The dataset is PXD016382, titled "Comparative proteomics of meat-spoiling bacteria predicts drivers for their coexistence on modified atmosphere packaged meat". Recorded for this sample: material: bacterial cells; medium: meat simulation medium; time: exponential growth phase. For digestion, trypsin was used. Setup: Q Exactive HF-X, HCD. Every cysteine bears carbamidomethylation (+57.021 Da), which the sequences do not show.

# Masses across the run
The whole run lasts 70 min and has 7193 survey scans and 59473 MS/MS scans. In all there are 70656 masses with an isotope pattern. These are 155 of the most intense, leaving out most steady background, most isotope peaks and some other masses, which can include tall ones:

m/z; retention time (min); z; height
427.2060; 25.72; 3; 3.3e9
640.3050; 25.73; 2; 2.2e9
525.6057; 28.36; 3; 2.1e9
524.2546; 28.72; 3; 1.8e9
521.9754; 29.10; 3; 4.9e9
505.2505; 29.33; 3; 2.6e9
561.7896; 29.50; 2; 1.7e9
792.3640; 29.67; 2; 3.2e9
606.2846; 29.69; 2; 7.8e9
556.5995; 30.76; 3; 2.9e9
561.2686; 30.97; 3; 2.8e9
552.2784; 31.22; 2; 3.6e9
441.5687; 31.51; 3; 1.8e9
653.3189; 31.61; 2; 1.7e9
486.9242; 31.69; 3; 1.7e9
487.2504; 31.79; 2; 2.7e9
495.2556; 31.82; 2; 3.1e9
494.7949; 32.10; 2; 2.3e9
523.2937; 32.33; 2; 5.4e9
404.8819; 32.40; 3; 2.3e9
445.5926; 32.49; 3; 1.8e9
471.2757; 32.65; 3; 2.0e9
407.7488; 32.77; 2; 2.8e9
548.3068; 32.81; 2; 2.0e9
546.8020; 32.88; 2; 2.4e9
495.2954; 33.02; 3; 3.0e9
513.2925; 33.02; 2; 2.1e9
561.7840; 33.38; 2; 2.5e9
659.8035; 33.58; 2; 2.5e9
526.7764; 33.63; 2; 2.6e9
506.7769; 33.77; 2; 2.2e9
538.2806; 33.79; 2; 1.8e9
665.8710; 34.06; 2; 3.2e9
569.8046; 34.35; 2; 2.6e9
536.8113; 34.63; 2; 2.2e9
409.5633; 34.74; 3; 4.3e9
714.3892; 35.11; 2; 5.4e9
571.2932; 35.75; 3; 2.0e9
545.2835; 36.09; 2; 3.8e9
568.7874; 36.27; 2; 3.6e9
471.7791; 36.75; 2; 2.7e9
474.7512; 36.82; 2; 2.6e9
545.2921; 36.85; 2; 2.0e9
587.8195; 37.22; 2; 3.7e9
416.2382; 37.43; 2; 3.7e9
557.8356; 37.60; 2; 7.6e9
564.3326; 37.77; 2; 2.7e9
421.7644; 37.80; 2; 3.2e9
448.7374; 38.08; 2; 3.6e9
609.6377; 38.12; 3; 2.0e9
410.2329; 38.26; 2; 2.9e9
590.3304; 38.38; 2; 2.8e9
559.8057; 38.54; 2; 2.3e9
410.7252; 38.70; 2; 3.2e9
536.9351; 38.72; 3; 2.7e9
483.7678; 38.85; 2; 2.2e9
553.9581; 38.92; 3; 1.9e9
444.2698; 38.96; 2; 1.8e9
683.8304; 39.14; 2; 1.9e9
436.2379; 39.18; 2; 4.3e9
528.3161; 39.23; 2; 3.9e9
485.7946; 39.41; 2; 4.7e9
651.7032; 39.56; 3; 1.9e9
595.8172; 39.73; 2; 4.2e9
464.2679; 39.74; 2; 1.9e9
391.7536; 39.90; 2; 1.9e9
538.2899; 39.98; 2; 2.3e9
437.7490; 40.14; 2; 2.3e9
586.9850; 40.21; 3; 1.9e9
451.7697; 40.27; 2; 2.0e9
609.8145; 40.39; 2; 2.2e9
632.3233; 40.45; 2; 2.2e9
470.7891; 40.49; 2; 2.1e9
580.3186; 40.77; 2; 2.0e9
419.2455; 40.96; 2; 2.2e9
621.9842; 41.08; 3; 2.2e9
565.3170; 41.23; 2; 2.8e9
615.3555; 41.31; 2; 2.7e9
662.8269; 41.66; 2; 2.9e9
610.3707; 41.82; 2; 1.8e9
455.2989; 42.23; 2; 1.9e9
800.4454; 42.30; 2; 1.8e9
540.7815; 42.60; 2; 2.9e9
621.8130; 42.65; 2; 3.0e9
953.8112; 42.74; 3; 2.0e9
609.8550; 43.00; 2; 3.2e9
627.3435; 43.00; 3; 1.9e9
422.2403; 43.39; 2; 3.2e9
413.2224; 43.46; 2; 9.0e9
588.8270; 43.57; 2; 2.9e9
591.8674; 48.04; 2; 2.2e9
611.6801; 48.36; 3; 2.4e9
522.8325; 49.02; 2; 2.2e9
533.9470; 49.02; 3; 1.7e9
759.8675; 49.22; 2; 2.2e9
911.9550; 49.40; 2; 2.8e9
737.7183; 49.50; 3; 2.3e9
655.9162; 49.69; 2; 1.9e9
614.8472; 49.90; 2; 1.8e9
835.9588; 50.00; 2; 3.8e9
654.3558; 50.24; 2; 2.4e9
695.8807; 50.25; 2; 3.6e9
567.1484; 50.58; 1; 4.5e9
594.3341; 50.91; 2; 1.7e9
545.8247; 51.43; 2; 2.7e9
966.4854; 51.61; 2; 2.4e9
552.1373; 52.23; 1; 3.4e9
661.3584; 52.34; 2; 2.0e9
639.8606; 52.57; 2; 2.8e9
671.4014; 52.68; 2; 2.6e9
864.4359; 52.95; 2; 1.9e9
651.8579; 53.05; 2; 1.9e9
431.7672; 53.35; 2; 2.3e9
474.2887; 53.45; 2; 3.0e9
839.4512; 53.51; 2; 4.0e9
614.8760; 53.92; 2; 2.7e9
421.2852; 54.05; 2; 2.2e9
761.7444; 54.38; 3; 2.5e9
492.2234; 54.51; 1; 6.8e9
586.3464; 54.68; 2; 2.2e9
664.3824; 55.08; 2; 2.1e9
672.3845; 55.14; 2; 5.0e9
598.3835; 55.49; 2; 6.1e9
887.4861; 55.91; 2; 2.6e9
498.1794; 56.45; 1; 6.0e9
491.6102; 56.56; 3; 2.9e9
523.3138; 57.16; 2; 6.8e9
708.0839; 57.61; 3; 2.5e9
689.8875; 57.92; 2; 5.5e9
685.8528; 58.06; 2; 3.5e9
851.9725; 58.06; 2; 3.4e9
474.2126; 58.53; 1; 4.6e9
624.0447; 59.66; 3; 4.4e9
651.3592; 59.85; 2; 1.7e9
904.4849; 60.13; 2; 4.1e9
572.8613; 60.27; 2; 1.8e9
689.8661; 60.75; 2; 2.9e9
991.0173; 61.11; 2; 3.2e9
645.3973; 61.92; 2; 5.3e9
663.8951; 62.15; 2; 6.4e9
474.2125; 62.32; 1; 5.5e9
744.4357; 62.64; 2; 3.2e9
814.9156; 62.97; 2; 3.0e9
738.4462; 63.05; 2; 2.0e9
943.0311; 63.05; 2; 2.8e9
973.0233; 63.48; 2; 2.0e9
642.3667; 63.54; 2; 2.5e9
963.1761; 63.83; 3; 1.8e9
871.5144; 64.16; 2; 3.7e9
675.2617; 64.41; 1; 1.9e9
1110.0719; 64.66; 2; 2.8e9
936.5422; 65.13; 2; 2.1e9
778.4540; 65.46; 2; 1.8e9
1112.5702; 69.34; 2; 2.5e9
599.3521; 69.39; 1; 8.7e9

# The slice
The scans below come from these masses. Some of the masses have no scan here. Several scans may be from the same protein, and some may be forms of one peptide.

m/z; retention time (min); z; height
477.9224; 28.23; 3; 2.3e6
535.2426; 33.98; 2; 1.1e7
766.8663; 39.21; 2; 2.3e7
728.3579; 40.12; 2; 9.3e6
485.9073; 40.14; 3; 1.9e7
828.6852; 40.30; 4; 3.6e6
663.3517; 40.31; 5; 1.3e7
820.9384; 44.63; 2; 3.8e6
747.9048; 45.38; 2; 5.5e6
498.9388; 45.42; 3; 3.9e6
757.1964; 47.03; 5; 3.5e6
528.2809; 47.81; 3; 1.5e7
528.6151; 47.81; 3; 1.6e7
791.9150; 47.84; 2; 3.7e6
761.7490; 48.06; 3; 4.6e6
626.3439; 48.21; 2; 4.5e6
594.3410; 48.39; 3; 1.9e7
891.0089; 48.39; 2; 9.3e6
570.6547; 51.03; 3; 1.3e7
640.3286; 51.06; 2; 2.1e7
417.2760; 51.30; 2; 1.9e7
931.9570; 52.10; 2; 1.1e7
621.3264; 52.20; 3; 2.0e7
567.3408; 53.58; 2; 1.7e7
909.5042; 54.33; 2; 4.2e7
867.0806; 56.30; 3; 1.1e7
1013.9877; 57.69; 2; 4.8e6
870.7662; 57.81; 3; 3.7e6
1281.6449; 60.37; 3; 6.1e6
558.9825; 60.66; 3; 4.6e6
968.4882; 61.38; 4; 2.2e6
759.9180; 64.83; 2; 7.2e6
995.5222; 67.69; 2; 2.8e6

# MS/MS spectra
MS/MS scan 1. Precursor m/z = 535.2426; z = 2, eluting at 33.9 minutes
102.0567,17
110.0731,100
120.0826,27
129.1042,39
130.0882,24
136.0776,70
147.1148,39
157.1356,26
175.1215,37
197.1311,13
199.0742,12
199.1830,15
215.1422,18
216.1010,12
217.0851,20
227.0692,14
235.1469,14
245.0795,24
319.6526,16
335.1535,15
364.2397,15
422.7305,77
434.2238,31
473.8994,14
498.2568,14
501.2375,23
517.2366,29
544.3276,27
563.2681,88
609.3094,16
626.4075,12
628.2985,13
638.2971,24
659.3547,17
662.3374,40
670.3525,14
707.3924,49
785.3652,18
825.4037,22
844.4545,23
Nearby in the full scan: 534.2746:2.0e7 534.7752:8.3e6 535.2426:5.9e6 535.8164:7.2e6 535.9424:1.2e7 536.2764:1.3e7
Proposed peptides:
- EDYVEVCR: 99%
From: Dihydroorotate dehydrogenase (pyrD, A0A5F0MBX5)
Matched peaks: 175.1215 y1, 335.1535 y2, 434.2238 y3, 563.2681 y4, 662.3374 y5, 825.4037 y6, 245.0795 b2, 227.0692 b2-H2O, 102.0567 a1, 217.0851 a2, 136.0776 imm(Y)

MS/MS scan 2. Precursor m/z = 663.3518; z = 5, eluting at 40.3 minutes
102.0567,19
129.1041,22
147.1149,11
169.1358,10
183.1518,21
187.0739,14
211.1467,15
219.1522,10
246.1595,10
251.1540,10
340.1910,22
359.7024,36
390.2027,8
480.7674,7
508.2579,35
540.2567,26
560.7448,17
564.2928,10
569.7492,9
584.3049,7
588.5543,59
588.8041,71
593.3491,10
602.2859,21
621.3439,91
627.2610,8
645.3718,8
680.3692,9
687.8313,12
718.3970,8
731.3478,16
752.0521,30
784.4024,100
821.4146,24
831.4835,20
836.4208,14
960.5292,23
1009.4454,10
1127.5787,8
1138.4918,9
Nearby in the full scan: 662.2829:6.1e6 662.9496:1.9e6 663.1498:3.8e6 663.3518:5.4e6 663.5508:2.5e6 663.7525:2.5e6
Proposed peptides:
- IHEQLPIEPPVEEKPISPSKEETTPDNEK at M+2: 90%
From: non-specific serine/threonine protein kinase (CKN69_10845, A0A7Z8G4C4)
Matched peaks: 147.1149 y1, 390.2027 y3, 602.2859 y5, 687.8313 y12++, 731.3478 y13++, 836.4208 y15++, 1127.5787 y20++, 752.0521 y20+++, 784.4024 y21+++, 251.1540 b2, 508.2579 b4, 621.3439 b5, 718.3970 b6, 359.7024 b6++, 831.4835 b7, 960.5292 b8, 480.7674 b8++, 129.1041 y1-H2O, 593.3491 a5, 183.1518 LP-CO internal, 211.1467 LP internal, 340.1910 PIE internal, 680.3692 PPVEEK internal, 102.0567 imm(E)

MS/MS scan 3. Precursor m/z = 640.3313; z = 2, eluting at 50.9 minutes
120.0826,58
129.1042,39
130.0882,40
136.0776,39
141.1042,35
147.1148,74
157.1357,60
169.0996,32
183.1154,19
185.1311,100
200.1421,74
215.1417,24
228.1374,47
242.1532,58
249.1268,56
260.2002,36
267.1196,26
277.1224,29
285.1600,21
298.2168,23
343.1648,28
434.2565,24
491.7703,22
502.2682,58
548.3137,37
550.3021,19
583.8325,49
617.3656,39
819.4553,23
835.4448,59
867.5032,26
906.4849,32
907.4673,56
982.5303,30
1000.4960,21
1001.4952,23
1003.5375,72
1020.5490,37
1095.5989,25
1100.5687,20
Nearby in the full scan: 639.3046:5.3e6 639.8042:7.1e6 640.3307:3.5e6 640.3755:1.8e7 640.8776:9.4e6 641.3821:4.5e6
Proposed peptides:
- FEPASMLEVTR: 90%
From: non-specific serine/threonine protein kinase (CKN69_10845, A0A7Z8G4C4)
Matched peaks: 617.3656 y5, 835.4448 y7, 906.4849 y8, 1003.5375 y9, 502.2682 y9++, 277.1224 b2, 249.1268 a2, 120.0826 imm(F)
Apparently also in the isolation window: IALDHIDEIIK [z=2] - 147.1148 y1, 185.1311 b2, 260.2002 y2, 298.2168 b3, 550.3021 b5, 867.5032 y7, 907.4673 b8, 982.5303 y8, 1020.5490 b9

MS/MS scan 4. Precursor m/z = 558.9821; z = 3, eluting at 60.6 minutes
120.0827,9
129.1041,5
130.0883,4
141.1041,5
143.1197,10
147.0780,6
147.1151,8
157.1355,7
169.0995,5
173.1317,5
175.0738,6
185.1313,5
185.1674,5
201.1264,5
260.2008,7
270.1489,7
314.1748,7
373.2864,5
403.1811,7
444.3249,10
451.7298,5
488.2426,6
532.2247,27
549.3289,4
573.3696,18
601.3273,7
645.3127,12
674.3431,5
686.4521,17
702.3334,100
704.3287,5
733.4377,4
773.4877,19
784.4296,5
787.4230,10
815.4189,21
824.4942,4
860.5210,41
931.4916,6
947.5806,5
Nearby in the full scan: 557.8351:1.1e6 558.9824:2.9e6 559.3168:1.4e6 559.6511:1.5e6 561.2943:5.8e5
Proposed peptides:
- RMDELGISSLEALIK: 99%
From: Dihydroorotate dehydrogenase (pyrD, A0A5F0MBX5)
Matched peaks: 147.1151 y1, 260.2008 y2, 373.2864 y3, 444.3249 y4, 573.3696 y5, 686.4521 y6, 773.4877 y7, 860.5210 y8, 403.1811 b3, 532.2247 b4, 645.3127 b5, 702.3334 b6, 815.4189 b7, 451.7298 b8++, 129.1041 y1-H2O, 130.0883 y1-NH3, 674.3431 a6, 787.4230 a7, 147.0780 SS-CO internal, 157.1355 AL-CO internal, 173.1317 IS-CO internal, 175.0738 SS internal, 185.1313 AL internal, 201.1264 IS internal, 314.1748 LEA internal

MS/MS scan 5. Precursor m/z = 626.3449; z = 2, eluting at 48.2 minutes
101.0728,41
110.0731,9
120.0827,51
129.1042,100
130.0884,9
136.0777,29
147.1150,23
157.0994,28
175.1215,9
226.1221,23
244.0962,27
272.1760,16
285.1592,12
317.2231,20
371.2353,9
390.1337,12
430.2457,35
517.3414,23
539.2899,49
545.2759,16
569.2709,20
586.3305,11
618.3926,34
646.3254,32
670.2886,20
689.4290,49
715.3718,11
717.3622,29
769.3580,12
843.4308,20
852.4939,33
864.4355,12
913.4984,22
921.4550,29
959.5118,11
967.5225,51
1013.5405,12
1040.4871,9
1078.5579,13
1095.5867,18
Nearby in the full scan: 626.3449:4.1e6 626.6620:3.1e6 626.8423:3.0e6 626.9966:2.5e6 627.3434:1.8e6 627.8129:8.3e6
Proposed peptides:
- GVQDYATSLGLK: 90%
From: non-specific serine/threonine protein kinase (CKN69_10845, A0A7Z8G4C4)
Matched peaks: 147.1150 y1, 317.2231 y3, 517.3414 y5, 618.3926 y6, 689.4290 y7, 852.4939 y8, 967.5225 y9, 1095.5867 y10, 157.0994 b2, 285.1592 b3, 130.0884 y1-NH3, 1078.5579 y10-NH3, 539.2899 y10-H2O++, 129.1042 a2, 244.0962 QD internal, 371.2353 SLGL internal, 101.0728 imm(Q), 136.0777 imm(Y)

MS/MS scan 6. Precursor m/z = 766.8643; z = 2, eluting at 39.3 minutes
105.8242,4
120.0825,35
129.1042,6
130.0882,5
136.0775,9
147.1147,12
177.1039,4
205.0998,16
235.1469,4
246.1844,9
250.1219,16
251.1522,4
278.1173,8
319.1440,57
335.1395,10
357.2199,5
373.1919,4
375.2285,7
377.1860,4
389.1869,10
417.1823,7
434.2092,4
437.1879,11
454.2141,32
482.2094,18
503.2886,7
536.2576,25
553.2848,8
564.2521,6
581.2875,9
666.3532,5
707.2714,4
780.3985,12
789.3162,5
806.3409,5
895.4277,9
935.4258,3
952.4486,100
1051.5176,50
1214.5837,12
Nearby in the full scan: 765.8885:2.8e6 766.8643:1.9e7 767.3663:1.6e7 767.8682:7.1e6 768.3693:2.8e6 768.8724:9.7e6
Proposed peptides:
- FGNYVGDNYQEVK: 99%
From: non-specific serine/threonine protein kinase (CKN69_10845, A0A7Z8G4C4)
Matched peaks: 147.1147 y1, 246.1844 y2, 375.2285 y3, 503.2886 y4, 666.3532 y5, 780.3985 y6, 895.4277 y7, 952.4486 y8, 1051.5176 y9, 1214.5837 y10, 205.0998 b2, 319.1440 b3, 482.2094 b4, 129.1042 y1-H2O, 130.0882 y1-NH3, 357.2199 y3-H2O, 935.4258 y8-NH3, 564.2521 b5-NH3, 177.1039 a2, 454.2141 a4, 250.1219 NY-CO internal, 278.1173 NY internal, 335.1395 GNY internal, 377.1860 NYV internal, 434.2092 GNYV internal, 120.0825 imm(F), 136.0775 imm(Y)

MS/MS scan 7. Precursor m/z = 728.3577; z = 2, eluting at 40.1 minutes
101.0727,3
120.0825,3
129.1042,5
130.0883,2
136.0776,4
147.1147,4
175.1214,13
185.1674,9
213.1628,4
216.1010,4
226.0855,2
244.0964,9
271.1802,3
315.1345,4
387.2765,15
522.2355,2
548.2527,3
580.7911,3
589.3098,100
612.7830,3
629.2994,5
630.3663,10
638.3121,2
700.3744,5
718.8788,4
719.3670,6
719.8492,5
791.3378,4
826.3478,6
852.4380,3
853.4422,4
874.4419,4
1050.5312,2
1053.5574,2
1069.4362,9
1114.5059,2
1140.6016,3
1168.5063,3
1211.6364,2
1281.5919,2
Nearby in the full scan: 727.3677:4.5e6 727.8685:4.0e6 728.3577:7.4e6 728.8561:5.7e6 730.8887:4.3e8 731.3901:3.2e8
Proposed peptides:
- YDFREDQDVIR: 99%
From: non-specific serine/threonine protein kinase (CKN69_10845, A0A7Z8G4C4)
Matched peaks: 175.1214 y1, 387.2765 y3, 630.3663 y5, 874.4419 y7, 589.3098 y9++, 826.3478 b6, 1069.4362 b8, 1168.5063 b9, 1281.5919 b10, 271.1802 y2-NH3, 580.7911 y9-NH3++, 638.3121 y10-NH3++, 719.8492 prec-NH3++, 185.1674 VI-CO internal, 213.1628 VI internal, 216.1010 DQ-CO internal, 244.0964 DQ internal, 548.2527 DFRE internal, 101.0727 imm(Q), 120.0825 imm(F), 136.0776 imm(Y)

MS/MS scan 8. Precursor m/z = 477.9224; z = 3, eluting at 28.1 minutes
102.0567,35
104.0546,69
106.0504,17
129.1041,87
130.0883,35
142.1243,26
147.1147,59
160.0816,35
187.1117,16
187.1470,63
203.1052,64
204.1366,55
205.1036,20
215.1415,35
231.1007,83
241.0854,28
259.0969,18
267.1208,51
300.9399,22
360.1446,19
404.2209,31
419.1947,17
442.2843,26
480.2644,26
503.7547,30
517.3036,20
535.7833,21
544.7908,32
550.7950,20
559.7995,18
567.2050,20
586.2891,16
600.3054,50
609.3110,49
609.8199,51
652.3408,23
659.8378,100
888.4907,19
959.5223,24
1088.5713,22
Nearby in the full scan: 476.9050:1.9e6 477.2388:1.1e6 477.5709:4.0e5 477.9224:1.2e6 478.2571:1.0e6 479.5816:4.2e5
Proposed peptides:
- ITEEANEKIAEGK: 99%
From: non-specific serine/threonine protein kinase (CKN69_10845, A0A7Z8G4C4)
Matched peaks: 147.1147 y1, 204.1366 y2, 404.2209 y4, 517.3036 y5, 888.4907 y8, 959.5223 y9, 480.2644 y9++, 1088.5713 y10, 544.7908 y10++, 609.3110 y11++, 659.8378 y12++, 215.1415 b2, 129.1041 y1-H2O, 130.0883 y1-NH3, 187.1117 y2-NH3, 535.7833 y10-H2O++, 600.3054 y11-H2O++, 187.1470 a2, 203.1052 TE-CO internal, 231.1007 TE internal, 241.0854 EE-H2O internal, 259.0969 EE internal, 360.1446 TEE internal, 102.0567 imm(E)

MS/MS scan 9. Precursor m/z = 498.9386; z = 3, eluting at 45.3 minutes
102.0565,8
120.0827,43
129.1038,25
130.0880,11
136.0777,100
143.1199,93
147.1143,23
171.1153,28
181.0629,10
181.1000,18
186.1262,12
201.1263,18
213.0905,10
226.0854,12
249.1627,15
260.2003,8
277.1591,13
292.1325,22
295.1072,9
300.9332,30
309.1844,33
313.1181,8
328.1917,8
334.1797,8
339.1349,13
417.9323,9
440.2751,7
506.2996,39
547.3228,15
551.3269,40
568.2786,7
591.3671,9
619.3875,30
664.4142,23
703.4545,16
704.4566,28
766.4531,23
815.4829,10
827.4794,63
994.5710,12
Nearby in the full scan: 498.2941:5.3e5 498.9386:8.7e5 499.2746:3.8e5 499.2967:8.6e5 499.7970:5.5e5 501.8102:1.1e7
Proposed peptides:
- ENSAVDLFISSGKK: 99%
From: non-specific serine/threonine protein kinase (CKN69_10845, A0A7Z8G4C4)
Matched peaks: 147.1143 y1, 506.2996 y5, 619.3875 y6, 766.4531 y7, 440.2751 y8++, 994.5710 y9, 547.3228 y10++, 129.1038 y1-H2O, 130.0880 y1-NH3, 226.0854 b2-H2O, 313.1181 b3-H2O, 102.0565 a1, 328.1917 VDL internal, 120.0827 imm(F)

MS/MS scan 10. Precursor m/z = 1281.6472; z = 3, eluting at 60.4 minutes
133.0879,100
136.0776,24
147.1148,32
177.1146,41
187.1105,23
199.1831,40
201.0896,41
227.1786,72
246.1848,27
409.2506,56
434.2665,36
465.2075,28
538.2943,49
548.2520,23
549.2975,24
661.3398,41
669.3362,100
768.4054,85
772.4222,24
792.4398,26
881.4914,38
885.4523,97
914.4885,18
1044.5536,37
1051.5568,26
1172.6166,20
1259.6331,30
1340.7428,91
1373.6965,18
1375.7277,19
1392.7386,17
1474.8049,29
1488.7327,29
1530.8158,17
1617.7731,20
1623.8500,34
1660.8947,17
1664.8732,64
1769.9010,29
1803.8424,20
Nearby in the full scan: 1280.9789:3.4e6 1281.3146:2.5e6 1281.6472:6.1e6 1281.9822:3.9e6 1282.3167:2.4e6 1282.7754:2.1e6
Proposed peptides:
- EALSATELVHPNIVSVYDVGEEDNSQYIVMEYVK at M+2: 99%
From: non-specific serine/threonine protein kinase (CKN69_10845, A0A7Z8G4C4)
Matched peaks: 147.1148 y1, 246.1848 y2, 409.2506 y3, 538.2943 y4, 669.3362 y5, 768.4054 y6, 881.4914 y7, 1044.5536 y8, 1172.6166 y9, 1373.6965 y11, 1488.7327 y12, 1617.7731 y13, 1803.8424 y15, 201.0896 b2, 914.4885 b9, 1051.5568 b10, 1375.7277 b13, 1474.8049 b14, 772.4222 b15-H2O++, 187.1105 VS internal, 465.2075 SVYD internal, 136.0776 imm(Y)

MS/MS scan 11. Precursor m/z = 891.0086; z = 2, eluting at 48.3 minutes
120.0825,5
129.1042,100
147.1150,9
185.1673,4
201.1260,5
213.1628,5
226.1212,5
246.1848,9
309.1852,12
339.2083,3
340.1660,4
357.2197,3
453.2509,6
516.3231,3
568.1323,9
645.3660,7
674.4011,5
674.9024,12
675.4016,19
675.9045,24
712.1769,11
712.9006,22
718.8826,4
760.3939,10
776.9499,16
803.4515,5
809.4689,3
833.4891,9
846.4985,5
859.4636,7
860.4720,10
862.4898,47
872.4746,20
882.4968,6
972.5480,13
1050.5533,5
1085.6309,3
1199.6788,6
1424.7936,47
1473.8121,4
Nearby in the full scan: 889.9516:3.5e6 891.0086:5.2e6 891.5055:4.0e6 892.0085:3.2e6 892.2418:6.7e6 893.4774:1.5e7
Proposed peptides:
- DLKPQNILVDENGVVK: 99%
From: non-specific serine/threonine protein kinase (CKN69_10845, A0A7Z8G4C4)
Matched peaks: 147.1150 y1, 246.1848 y2, 516.3231 y5, 645.3660 y6, 760.3939 y7, 859.4636 y8, 972.5480 y9, 1085.6309 y10, 1199.6788 y11, 1424.7936 y13, 712.9006 y13++, 776.9499 y14++, 833.4891 y15++, 357.2197 b3, 809.4689 b7, 718.8826 b13++, 129.1042 y1-H2O, 339.2083 b3-H2O, 201.1260 a2, 882.4968 prec-NH3++, 340.1660 PQN internal, 453.2509 PQNI internal

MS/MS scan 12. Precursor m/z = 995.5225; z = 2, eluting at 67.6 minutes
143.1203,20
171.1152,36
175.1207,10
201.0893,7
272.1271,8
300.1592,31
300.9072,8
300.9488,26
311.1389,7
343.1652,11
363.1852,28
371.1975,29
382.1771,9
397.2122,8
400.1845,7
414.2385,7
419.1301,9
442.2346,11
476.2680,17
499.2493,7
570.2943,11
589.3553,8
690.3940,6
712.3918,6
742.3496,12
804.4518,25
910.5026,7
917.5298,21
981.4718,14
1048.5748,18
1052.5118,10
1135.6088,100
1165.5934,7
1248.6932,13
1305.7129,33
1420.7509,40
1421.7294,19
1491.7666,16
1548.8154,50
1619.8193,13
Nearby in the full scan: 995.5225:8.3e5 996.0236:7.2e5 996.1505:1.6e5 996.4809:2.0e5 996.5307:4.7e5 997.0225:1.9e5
Proposed peptides:
- AVEAAGADGISMINTLLGMR: 99%
From: Dihydroorotate dehydrogenase (pyrD, A0A5F0MBX5)
Matched peaks: 175.1207 y1, 363.1852 y3, 476.2680 y4, 589.3553 y5, 690.3940 y6, 804.4518 y7, 917.5298 y8, 1048.5748 y9, 1135.6088 y10, 1248.6932 y11, 1305.7129 y12, 1420.7509 y13, 1491.7666 y14, 1548.8154 y15, 1619.8193 y16, 171.1152 b2, 300.1592 b3, 371.1975 b4, 442.2346 b5, 499.2493 b6, 570.2943 b7, 742.3496 b9, 143.1203 a2, 414.2385 a5, 201.0893 EA internal, 272.1271 EAA internal

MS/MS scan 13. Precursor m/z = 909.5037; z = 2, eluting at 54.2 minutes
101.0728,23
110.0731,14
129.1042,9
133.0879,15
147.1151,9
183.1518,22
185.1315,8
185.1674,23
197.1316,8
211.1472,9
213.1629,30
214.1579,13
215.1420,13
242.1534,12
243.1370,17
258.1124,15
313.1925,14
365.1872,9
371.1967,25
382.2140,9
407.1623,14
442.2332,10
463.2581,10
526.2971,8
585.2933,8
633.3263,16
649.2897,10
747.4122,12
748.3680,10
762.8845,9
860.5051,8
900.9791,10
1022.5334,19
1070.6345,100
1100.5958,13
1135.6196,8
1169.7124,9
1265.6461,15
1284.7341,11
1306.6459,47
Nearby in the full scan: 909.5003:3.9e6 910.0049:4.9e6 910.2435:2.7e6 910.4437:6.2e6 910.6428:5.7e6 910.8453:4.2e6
Proposed peptides:
- LEQYDVPIIANVAGSTK: 90%
From: Dihydroorotate dehydrogenase (pyrD, A0A5F0MBX5)
Matched peaks: 147.1151 y1, 463.2581 y5, 747.4122 y8, 1070.6345 y11, 1169.7124 y12, 1284.7341 y13, 243.1370 b2, 371.1967 b3, 649.2897 b5, 748.3680 b6, 129.1042 y1-H2O, 215.1420 a2, 900.9791 prec-NH3++, 407.1623 QYD internal, 101.0728 imm(Q)

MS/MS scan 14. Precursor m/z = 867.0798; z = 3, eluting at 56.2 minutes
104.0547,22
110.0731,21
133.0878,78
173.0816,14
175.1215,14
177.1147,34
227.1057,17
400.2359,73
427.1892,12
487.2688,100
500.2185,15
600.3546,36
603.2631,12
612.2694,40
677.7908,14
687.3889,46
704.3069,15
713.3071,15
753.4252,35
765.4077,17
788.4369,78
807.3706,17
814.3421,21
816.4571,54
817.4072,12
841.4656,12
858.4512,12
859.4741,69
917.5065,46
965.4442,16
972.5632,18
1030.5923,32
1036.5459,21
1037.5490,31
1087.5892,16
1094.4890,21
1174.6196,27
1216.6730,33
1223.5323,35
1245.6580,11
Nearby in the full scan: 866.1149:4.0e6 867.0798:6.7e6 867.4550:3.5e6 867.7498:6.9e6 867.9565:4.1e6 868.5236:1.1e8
Proposed peptides:
- EATDRYASAEEMASDLATSLSPQR: 99%
From: non-specific serine/threonine protein kinase (CKN69_10845, A0A7Z8G4C4)
Matched peaks: 175.1215 y1, 400.2359 y3, 487.2688 y4, 600.3546 y5, 687.3889 y6, 788.4369 y7, 859.4741 y8, 972.5632 y9, 1087.5892 y10, 1174.6196 y11, 1245.6580 y12, 807.3706 b7, 965.4442 b9, 1094.4890 b10, 1223.5323 b11, 612.2694 b11++, 677.7908 b12++, 713.3071 b13++, 814.3421 b15++, 841.4656 y8-H2O, 603.2631 b11-H2O++, 704.3069 b13-H2O++, 104.0547 imm(M)

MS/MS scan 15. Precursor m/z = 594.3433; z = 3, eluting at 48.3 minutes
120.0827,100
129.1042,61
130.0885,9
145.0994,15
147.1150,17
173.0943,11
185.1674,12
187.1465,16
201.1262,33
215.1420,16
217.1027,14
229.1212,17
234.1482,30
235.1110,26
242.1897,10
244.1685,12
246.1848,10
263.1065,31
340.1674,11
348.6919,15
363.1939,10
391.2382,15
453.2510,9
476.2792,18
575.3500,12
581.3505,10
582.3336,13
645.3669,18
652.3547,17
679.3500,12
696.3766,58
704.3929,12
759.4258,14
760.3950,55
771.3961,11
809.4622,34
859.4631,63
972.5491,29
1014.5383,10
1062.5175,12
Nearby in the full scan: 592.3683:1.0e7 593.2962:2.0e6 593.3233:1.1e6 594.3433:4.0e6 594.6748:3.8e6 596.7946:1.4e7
Same neutral mass as scan 11, in a different charge state and at about the same time. Shared peaks include that scan's b7, y1, y2, y6, y7, y8 and y9.
Proposed peptides:
- DLKPQNILVDENGVVK: 90%
From: non-specific serine/threonine protein kinase (CKN69_10845, A0A7Z8G4C4)
Matched peaks: 147.1150 y1, 246.1848 y2, 645.3669 y6, 760.3950 y7, 859.4631 y8, 972.5491 y9, 229.1212 b2, 582.3336 b5, 696.3766 b6, 348.6919 b6++, 809.4622 b7, 129.1042 y1-H2O, 130.0885 y1-NH3, 704.3929 y13-NH3++, 679.3500 b6-NH3, 201.1262 a2, 242.1897 LK internal, 340.1674 PQN internal, 453.2510 PQNI internal

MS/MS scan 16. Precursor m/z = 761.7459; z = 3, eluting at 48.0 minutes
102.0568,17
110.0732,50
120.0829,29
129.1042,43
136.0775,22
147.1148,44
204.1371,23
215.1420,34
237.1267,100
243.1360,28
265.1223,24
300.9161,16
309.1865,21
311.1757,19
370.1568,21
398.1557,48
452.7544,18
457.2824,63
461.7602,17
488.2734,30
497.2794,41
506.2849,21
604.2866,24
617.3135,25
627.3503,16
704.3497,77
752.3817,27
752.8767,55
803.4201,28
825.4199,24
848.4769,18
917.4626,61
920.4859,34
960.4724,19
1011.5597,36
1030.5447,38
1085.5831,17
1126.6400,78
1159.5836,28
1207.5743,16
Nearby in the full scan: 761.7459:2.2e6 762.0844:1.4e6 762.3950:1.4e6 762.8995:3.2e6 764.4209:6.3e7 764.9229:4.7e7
Proposed peptides:
- EISKAPNVTAIELNVSCPNVK: 99%
From: Dihydroorotate dehydrogenase (pyrD, A0A5F0MBX5)
Matched peaks: 147.1148 y1, 457.2824 y4, 617.3135 y5, 704.3497 y6, 803.4201 y7, 917.4626 y8, 1030.5447 y9, 1159.5836 y10, 243.1360 b2, 1011.5597 b10, 506.2849 b10++, 627.3503 b12++, 129.1042 y1-H2O, 461.7602 b9-H2O++, 497.2794 b10-H2O++, 102.0568 a1, 215.1420 a2, 311.1757 PNV internal

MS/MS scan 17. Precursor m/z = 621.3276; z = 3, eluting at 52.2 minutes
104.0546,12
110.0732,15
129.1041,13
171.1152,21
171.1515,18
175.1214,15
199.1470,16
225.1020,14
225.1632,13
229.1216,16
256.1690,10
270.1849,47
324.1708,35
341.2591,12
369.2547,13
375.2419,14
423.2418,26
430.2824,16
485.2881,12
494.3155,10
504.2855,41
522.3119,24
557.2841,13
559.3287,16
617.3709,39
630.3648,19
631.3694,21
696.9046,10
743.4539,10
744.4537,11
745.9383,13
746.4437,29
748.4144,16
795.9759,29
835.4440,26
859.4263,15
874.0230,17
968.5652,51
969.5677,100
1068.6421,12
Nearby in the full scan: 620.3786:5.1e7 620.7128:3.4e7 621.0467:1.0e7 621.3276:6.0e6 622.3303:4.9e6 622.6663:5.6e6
Against scan 3, the neutral mass is about 582.31 Da heavier. The peaks in common include that scan's y5 and y7. Shifted by that mass: that scan's b2 to 859.4263 (b7 here).
Proposed peptides:
- LDEPKFEPASMLEVTR: 99%
From: non-specific serine/threonine protein kinase (CKN69_10845, A0A7Z8G4C4)
Matched peaks: 175.1214 y1, 375.2419 y3, 504.2855 y4, 617.3709 y5, 748.4144 y6, 835.4440 y7, 229.1216 b2, 859.4263 b7, 104.0546 imm(M)
Apparently also in the isolation window: LGVVVVSHVPQIAEGVVR [z=3] - 171.1152 b2, 270.1849 b3, 369.2547 b4, 430.2824 y4, 559.3287 y5, 630.3648 y6, 743.4539 y7, 968.5652 y9

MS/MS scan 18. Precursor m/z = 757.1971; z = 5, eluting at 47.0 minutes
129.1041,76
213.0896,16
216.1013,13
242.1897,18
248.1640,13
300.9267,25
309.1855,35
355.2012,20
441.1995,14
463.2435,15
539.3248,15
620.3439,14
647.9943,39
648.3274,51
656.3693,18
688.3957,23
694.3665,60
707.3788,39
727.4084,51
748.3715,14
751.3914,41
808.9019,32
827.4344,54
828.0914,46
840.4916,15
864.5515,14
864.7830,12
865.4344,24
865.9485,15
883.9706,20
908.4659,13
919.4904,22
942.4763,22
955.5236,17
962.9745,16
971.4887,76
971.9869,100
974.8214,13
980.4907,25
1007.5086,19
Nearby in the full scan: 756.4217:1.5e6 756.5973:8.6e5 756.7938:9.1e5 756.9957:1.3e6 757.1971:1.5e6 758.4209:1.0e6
Proposed peptides: none found

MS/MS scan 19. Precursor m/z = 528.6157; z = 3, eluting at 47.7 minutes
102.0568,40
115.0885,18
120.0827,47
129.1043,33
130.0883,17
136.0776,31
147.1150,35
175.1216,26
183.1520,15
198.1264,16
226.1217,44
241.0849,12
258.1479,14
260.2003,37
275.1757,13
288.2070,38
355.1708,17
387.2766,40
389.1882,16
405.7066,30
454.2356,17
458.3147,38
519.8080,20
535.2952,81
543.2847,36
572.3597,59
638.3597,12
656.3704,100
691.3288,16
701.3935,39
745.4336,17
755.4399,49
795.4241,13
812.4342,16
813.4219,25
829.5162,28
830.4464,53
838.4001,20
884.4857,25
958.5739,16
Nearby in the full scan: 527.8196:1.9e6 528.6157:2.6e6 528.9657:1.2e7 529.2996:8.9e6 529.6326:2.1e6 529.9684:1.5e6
Proposed peptides:
- YIHNYFPIPYQK at M+1: 90%
From: non-specific serine/threonine protein kinase (CKN69_10845, A0A7Z8G4C4)
Matched peaks: 147.1150 y1, 275.1757 y2, 535.2952 y4, 745.4336 y6, 691.3288 b5, 838.4001 b6, 129.1043 y1-H2O, 130.0883 y1-NH3, 258.1479 y2-NH3, 389.1882 PYQ internal, 120.0827 imm(F), 136.0776 imm(Y)

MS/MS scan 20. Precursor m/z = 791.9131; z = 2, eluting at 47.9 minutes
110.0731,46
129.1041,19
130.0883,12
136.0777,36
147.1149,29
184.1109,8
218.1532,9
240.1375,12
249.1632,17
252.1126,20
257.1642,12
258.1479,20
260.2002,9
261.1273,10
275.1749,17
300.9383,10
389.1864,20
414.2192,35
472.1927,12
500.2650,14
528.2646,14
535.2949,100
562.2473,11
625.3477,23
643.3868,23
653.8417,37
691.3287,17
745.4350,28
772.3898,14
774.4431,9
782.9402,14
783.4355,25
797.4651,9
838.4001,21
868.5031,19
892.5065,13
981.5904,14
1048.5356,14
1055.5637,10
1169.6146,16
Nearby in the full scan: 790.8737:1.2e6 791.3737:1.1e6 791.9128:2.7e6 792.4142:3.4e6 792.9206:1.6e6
Proposed peptides:
- YIHNYFPIPYQK: 90%
From: non-specific serine/threonine protein kinase (CKN69_10845, A0A7Z8G4C4)
Matched peaks: 147.1149 y1, 275.1749 y2, 535.2949 y4, 745.4350 y6, 892.5065 y7, 1055.5637 y8, 1169.6146 y9, 653.8417 y10++, 414.2192 b3, 528.2646 b4, 691.3287 b5, 838.4001 b6, 1048.5356 b8, 129.1041 y1-H2O, 130.0883 y1-NH3, 257.1642 y2-H2O, 258.1479 y2-NH3, 249.1632 a2, 500.2650 a4, 252.1126 HN internal, 261.1273 PY internal, 389.1864 PYQ internal, 562.2473 HNYF internal, 110.0731 imm(H), 136.0777 imm(Y)

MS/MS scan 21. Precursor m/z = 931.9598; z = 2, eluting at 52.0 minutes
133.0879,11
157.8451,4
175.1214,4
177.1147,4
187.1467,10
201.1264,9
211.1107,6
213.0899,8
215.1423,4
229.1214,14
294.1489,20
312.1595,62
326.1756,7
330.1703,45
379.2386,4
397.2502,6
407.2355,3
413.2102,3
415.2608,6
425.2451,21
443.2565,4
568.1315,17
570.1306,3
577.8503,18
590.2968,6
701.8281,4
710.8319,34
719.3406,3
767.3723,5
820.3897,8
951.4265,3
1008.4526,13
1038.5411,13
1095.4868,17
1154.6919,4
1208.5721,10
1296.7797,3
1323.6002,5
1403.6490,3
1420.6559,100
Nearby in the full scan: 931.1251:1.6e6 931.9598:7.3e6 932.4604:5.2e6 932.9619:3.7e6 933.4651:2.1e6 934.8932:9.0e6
Proposed peptides:
- EVTIPDLSGMTESQAER: 99%
From: non-specific serine/threonine protein kinase (CKN69_10845, A0A7Z8G4C4)
Matched peaks: 175.1214 y1, 590.2968 y5, 719.3406 y6, 820.3897 y7, 951.4265 y8, 1008.4526 y9, 1095.4868 y10, 1208.5721 y11, 1323.6002 y12, 1420.6559 y13, 710.8319 y13++, 767.3723 y14++, 229.1214 b2, 330.1703 b3, 443.2565 b4, 701.8281 y13-H2O++, 211.1107 b2-H2O, 312.1595 b3-H2O, 425.2451 b4-H2O, 201.1264 a2, 415.2608 a4, 187.1467 TI-CO internal, 213.0899 PD internal, 215.1423 TI internal, 326.1756 IPD internal, 413.2102 PDLS internal

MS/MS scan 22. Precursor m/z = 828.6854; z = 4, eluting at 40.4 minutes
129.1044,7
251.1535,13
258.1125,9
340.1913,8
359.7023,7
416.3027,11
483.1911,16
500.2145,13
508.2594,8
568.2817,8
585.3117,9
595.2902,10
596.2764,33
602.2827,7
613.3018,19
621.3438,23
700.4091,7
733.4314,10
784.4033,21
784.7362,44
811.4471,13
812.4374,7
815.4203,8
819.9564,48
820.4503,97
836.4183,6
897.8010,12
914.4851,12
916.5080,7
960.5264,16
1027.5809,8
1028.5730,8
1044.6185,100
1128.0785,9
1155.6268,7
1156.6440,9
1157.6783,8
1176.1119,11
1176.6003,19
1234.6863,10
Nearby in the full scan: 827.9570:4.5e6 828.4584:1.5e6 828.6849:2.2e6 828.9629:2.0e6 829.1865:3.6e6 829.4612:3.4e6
Proposed peptides:
- IHEQLPIEPPVEEKPISPSKEETTPDNEK at M+1: 90%
From: non-specific serine/threonine protein kinase (CKN69_10845, A0A7Z8G4C4)
Matched peaks: 602.2827 y5, 836.4183 y15++, 784.4033 y21+++, 251.1535 b2, 508.2594 b4, 621.3438 b5, 359.7023 b6++, 960.5264 b8, 820.4503 b14++, 129.1044 y1-H2O, 811.4471 b14-H2O++, 916.5080 b16-H2O++, 340.1913 PIE internal, 784.7362 y21+++ M+1

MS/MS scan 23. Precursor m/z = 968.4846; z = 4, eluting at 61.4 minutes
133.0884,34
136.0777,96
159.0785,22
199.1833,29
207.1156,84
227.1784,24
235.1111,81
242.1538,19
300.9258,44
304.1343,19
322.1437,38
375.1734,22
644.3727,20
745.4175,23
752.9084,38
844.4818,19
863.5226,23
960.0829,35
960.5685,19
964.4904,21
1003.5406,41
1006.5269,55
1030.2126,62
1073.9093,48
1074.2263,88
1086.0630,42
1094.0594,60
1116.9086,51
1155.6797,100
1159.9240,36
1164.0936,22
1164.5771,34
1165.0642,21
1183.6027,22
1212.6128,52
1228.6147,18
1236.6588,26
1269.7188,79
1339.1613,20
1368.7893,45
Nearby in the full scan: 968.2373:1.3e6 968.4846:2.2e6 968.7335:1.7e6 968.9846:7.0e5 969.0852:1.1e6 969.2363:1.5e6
Proposed peptides:
- YASAEEMASDLATSLSPQRLDEPKFEPASMLEVTR at M+1: 60%
From: non-specific serine/threonine protein kinase (CKN69_10845, A0A7Z8G4C4), if the peptide is right
Matched peaks: 1003.5406 y9, 752.9084 y13++, 1006.5269 y27+++, 1030.2126 y28+++, 1116.9086 y30+++, 1159.9240 y31+++, 1183.6027 y32+++, 1212.6128 y33+++, 235.1111 b2, 322.1437 b3, 304.1343 b3-H2O, 375.1734 b4-H2O, 207.1156 a2, 159.0785 AS internal, 136.0777 imm(Y)

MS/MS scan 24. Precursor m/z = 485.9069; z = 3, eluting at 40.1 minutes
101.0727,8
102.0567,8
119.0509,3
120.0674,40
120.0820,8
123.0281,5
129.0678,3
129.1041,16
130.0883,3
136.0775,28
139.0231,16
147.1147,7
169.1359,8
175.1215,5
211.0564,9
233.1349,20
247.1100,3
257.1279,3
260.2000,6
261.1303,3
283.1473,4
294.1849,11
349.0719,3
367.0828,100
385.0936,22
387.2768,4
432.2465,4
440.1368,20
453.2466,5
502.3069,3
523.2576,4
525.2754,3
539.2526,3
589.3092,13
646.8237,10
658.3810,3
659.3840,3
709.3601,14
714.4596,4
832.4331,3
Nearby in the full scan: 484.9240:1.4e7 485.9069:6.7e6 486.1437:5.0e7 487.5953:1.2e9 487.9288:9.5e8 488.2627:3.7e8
Same neutral mass as scan 7, at another charge and at about the same time. Shared peaks include that scan's y1, y3 and y9++.
Proposed peptides:
- YDFREDQDVIR: 99%
From: non-specific serine/threonine protein kinase (CKN69_10845, A0A7Z8G4C4)
Matched peaks: 175.1215 y1, 387.2768 y3, 502.3069 y4, 589.3092 y9++, 646.8237 y10++, 101.0727 imm(Q), 102.0567 imm(E), 120.0820 imm(F), 136.0775 imm(Y)

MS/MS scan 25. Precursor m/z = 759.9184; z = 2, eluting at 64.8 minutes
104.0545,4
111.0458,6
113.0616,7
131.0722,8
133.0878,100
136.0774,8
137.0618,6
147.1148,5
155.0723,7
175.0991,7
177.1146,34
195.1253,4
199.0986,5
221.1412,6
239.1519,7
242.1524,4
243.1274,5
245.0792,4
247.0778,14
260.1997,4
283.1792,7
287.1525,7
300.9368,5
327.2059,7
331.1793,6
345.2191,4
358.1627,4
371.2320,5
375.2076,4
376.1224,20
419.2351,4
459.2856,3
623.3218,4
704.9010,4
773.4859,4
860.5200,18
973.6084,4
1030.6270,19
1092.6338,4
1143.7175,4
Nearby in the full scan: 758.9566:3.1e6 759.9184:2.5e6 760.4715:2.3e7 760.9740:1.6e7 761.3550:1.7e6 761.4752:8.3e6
Compared with scan 4, this peptide measures about 156.10 Da lighter. Shared peaks include that scan's y1, y2, y7 and y8. Shifted by that mass: scan 4's b3 to 247.0778 (b2 here), b4 to 376.1224 (b3 here).
Proposed peptides:
- MDELGISSLEALIK: 99%
From: Dihydroorotate dehydrogenase (pyrD, A0A5F0MBX5)
Matched peaks: 147.1148 y1, 260.1997 y2, 773.4859 y7, 860.5200 y8, 973.6084 y9, 1030.6270 y10, 1143.7175 y11, 247.0778 b2, 376.1224 b3, 358.1627 DEL internal, 371.2320 LGIS internal, 104.0545 imm(M)

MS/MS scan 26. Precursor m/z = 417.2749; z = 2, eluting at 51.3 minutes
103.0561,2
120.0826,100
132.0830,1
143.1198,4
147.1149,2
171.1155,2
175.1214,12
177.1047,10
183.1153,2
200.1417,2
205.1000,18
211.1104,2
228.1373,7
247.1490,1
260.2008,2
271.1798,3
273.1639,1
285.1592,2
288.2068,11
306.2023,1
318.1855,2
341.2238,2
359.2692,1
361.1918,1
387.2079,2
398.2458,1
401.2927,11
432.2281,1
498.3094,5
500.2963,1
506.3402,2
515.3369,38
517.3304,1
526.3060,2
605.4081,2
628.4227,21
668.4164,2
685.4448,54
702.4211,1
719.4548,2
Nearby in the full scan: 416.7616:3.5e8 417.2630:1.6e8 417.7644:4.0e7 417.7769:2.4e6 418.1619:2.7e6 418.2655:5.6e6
Proposed peptides: none found

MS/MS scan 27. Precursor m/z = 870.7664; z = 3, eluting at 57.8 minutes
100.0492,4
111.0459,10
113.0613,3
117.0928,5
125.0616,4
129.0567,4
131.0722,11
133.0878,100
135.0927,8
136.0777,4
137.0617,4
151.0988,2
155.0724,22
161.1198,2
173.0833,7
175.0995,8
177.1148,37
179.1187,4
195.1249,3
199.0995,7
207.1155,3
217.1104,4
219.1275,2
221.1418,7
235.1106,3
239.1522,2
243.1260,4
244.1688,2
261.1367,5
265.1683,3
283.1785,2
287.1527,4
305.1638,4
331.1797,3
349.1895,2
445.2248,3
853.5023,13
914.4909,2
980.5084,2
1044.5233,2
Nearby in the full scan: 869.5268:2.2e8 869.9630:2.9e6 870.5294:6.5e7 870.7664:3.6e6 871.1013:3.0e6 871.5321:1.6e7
Proposed peptides:
- YASAEEMASDLATSLSPQRLDEPK at M+1: 30%
From: non-specific serine/threonine protein kinase (CKN69_10845, A0A7Z8G4C4), if the peptide is right
Matched peaks: 244.1688 y2, 914.4909 y17++, 1044.5233 y19++, 235.1106 b2, 207.1155 a2, 136.0777 imm(Y)

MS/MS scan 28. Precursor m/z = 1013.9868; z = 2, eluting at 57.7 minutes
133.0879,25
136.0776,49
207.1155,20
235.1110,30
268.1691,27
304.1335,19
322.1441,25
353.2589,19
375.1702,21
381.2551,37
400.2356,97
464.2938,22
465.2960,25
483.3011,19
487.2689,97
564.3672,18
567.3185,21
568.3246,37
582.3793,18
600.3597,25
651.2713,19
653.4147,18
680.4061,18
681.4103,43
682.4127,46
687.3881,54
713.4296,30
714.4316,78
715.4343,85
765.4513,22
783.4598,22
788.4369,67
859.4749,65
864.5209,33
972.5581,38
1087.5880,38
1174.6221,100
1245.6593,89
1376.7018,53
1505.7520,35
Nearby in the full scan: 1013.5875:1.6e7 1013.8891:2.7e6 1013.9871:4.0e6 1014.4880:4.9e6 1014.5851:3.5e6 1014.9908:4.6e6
Compared with scan 14, the neutral mass is about 572.26 Da lighter. Recurring here: scan 14's y5, y6, y7, y8, y9, y10, y11 and y12. Shifted by that mass: scan 14's b7 to 235.1110 (b2 here), b11 to 651.2713 (b6 here).
Proposed peptides:
- YASAEEMASDLATSLSPQR: 99%
From: non-specific serine/threonine protein kinase (CKN69_10845, A0A7Z8G4C4)
Matched peaks: 400.2356 y3, 487.2689 y4, 600.3597 y5, 687.3881 y6, 788.4369 y7, 859.4749 y8, 972.5581 y9, 1087.5880 y10, 1174.6221 y11, 1245.6593 y12, 1376.7018 y13, 1505.7520 y14, 235.1110 b2, 322.1441 b3, 651.2713 b6, 304.1335 b3-H2O, 375.1702 b4-H2O, 207.1155 a2, 136.0776 imm(Y)

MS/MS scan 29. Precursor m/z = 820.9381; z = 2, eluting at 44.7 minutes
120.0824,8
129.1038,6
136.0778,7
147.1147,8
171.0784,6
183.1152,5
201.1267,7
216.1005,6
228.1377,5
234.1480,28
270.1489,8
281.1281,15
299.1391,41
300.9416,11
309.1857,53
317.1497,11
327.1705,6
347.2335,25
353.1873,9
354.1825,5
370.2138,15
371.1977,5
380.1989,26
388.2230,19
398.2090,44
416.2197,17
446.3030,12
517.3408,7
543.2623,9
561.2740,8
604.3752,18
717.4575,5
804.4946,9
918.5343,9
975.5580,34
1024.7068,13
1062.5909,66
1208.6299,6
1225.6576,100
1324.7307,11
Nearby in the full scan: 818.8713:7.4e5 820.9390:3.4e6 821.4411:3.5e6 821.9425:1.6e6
Proposed peptides:
- AGSTVYSGNSISAVISK: 99%
From: non-specific serine/threonine protein kinase (CKN69_10845, A0A7Z8G4C4)
Matched peaks: 147.1147 y1, 234.1480 y2, 347.2335 y3, 446.3030 y4, 517.3408 y5, 604.3752 y6, 717.4575 y7, 804.4946 y8, 918.5343 y9, 975.5580 y10, 1062.5909 y11, 1225.6576 y12, 1324.7307 y13, 216.1005 b3, 317.1497 b4, 416.2197 b5, 129.1038 y1-H2O, 1208.6299 y12-NH3, 299.1391 b4-H2O, 398.2090 b5-H2O, 561.2740 b6-H2O, 388.2230 a5, 183.1152 TV-H2O internal, 201.1267 TV internal, 136.0778 imm(Y)

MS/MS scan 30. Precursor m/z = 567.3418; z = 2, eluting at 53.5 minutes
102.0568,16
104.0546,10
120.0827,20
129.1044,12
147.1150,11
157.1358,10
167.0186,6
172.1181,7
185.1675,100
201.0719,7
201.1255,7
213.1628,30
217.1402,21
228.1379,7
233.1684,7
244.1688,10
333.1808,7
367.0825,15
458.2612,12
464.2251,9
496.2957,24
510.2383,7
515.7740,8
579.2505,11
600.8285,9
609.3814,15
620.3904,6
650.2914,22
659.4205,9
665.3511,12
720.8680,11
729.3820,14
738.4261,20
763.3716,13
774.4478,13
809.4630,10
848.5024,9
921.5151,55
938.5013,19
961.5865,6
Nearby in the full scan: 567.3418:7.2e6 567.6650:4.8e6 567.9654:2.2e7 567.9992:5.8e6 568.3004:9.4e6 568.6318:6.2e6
Proposed peptides:
- VIFDLTQAVK: 90%
From: Dihydroorotate dehydrogenase (pyrD, A0A5F0MBX5)
Matched peaks: 147.1150 y1, 659.4205 y6, 774.4478 y7, 921.5151 y8, 213.1628 b2, 129.1044 y1-H2O, 185.1675 a2, 120.0827 imm(F)
Apparently also in the isolation window: RIPEIEAEIADMADK [z=3] - 333.1808 y3, 464.2251 y4, 496.2957 b4, 579.2505 y5, 609.3814 b5, 650.2914 y6, 738.4261 b6, 763.3716 y7, 809.4630 b7

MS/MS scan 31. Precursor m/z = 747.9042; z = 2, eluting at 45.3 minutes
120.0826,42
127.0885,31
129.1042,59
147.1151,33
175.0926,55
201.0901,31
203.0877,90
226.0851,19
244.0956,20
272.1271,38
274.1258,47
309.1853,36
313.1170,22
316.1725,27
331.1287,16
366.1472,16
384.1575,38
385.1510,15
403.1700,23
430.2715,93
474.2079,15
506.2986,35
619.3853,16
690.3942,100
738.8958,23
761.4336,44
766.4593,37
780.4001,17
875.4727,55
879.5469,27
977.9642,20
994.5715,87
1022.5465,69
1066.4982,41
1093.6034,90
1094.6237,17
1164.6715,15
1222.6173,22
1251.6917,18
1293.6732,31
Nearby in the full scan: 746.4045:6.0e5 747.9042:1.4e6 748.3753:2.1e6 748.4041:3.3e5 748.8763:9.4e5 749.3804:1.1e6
Same neutral mass as scan 9, in a different charge state and at about the same time. The peaks in common include scan 9's y1, y5, y6, y7 and y9.
Proposed peptides:
- ENSAVDLFISSGKK: 99%
From: non-specific serine/threonine protein kinase (CKN69_10845, A0A7Z8G4C4)
Matched peaks: 147.1151 y1, 506.2986 y5, 619.3853 y6, 766.4593 y7, 879.5469 y8, 994.5715 y9, 1164.6715 y11, 1251.6917 y12, 244.0956 b2, 331.1287 b3, 129.1042 y1-H2O, 226.0851 b2-H2O, 313.1170 b3-H2O, 384.1575 b4-H2O, 738.8958 prec-H2O++, 120.0826 imm(F)
Apparently also in the isolation window: AMAEAFNAPYPSVK [z=2] - 203.0877 b2, 274.1258 b3, 403.1700 b4, 430.2715 y4, 474.2079 b5, 690.3942 y6, 761.4336 y7, 875.4727 y8, 1022.5465 y9, 1222.6173 y11

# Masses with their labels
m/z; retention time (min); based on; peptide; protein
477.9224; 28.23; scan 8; ITEEANEKIAEGK; non-specific serine/threonine protein kinase (A0A7Z8G4C4)
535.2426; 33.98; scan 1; EDYVEVCR; pyrD
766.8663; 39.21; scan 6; FGNYVGDNYQEVK; non-specific serine/threonine protein kinase (A0A7Z8G4C4)
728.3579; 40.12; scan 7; YDFREDQDVIR; non-specific serine/threonine protein kinase (A0A7Z8G4C4)
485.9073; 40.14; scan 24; YDFREDQDVIR; non-specific serine/threonine protein kinase (A0A7Z8G4C4)
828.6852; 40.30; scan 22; IHEQLPIEPPVEEKPISPSKEETTPDNEK at M+1; non-specific serine/threonine protein kinase (A0A7Z8G4C4)
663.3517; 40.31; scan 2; IHEQLPIEPPVEEKPISPSKEETTPDNEK at M+2; non-specific serine/threonine protein kinase (A0A7Z8G4C4)
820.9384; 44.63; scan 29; AGSTVYSGNSISAVISK; non-specific serine/threonine protein kinase (A0A7Z8G4C4)
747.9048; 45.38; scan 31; ENSAVDLFISSGKK; non-specific serine/threonine protein kinase (A0A7Z8G4C4)
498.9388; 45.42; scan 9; ENSAVDLFISSGKK; non-specific serine/threonine protein kinase (A0A7Z8G4C4)
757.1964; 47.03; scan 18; unassigned; -
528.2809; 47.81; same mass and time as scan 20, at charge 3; YIHNYFPIPYQK; non-specific serine/threonine protein kinase (A0A7Z8G4C4)
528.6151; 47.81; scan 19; YIHNYFPIPYQK at M+1; non-specific serine/threonine protein kinase (A0A7Z8G4C4)
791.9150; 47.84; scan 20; YIHNYFPIPYQK; non-specific serine/threonine protein kinase (A0A7Z8G4C4)
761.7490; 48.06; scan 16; EISKAPNVTAIELNVSCPNVK; pyrD
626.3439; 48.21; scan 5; GVQDYATSLGLK; non-specific serine/threonine protein kinase (A0A7Z8G4C4)
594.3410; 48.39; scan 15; DLKPQNILVDENGVVK; non-specific serine/threonine protein kinase (A0A7Z8G4C4)
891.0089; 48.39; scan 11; DLKPQNILVDENGVVK; non-specific serine/threonine protein kinase (A0A7Z8G4C4)
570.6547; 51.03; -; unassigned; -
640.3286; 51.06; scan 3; FEPASMLEVTR; non-specific serine/threonine protein kinase (A0A7Z8G4C4)
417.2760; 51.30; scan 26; unassigned; -
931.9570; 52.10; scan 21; EVTIPDLSGMTESQAER; non-specific serine/threonine protein kinase (A0A7Z8G4C4)
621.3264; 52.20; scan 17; LDEPKFEPASMLEVTR; non-specific serine/threonine protein kinase (A0A7Z8G4C4)
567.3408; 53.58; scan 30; VIFDLTQAVK; pyrD
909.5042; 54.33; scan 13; LEQYDVPIIANVAGSTK; pyrD
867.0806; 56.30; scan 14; EATDRYASAEEMASDLATSLSPQR; non-specific serine/threonine protein kinase (A0A7Z8G4C4)
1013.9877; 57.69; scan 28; YASAEEMASDLATSLSPQR; non-specific serine/threonine protein kinase (A0A7Z8G4C4)
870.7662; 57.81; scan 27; YASAEEMASDLATSLSPQRLDEPK at M+1 (only a guess); non-specific serine/threonine protein kinase (A0A7Z8G4C4), if the peptide is right
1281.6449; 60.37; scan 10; EALSATELVHPNIVSVYDVGEEDNSQYIVMEYVK at M+2; non-specific serine/threonine protein kinase (A0A7Z8G4C4)
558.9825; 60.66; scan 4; RMDELGISSLEALIK; pyrD
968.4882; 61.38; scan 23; YASAEEMASDLATSLSPQRLDEPKFEPASMLEVTR at M+1 (uncertain); non-specific serine/threonine protein kinase (A0A7Z8G4C4), if the peptide is right
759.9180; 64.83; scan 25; MDELGISSLEALIK; pyrD
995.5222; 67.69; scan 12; AVEAAGADGISMINTLLGMR; pyrD

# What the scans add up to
- Scans 1, 4, 12, 13, 16, 25 and 30: 7 peptides of Dihydroorotate dehydrogenase (pyrD, A0A5F0MBX5). These scans cover residues 89-134, 146-155, 179-198 and 285-299 of its 305 residues.
- Scans 2, 3, 5, 6, 7, 8, 9, 10, 11, 14, 15, 17, 19, 20, 21, 22, 24, 28, 29 and 31: 15 peptides of non-specific serine/threonine protein kinase (CKN69_10845, A0A7Z8G4C4). These scans cover residues 44-54, 59-92, 99-110, 134-149, 252-320, 355-371, 383-395, 409-422, 426-438, 504-515 and 538-554 of its 666 residues. Scans 23 and 27 may belong here too.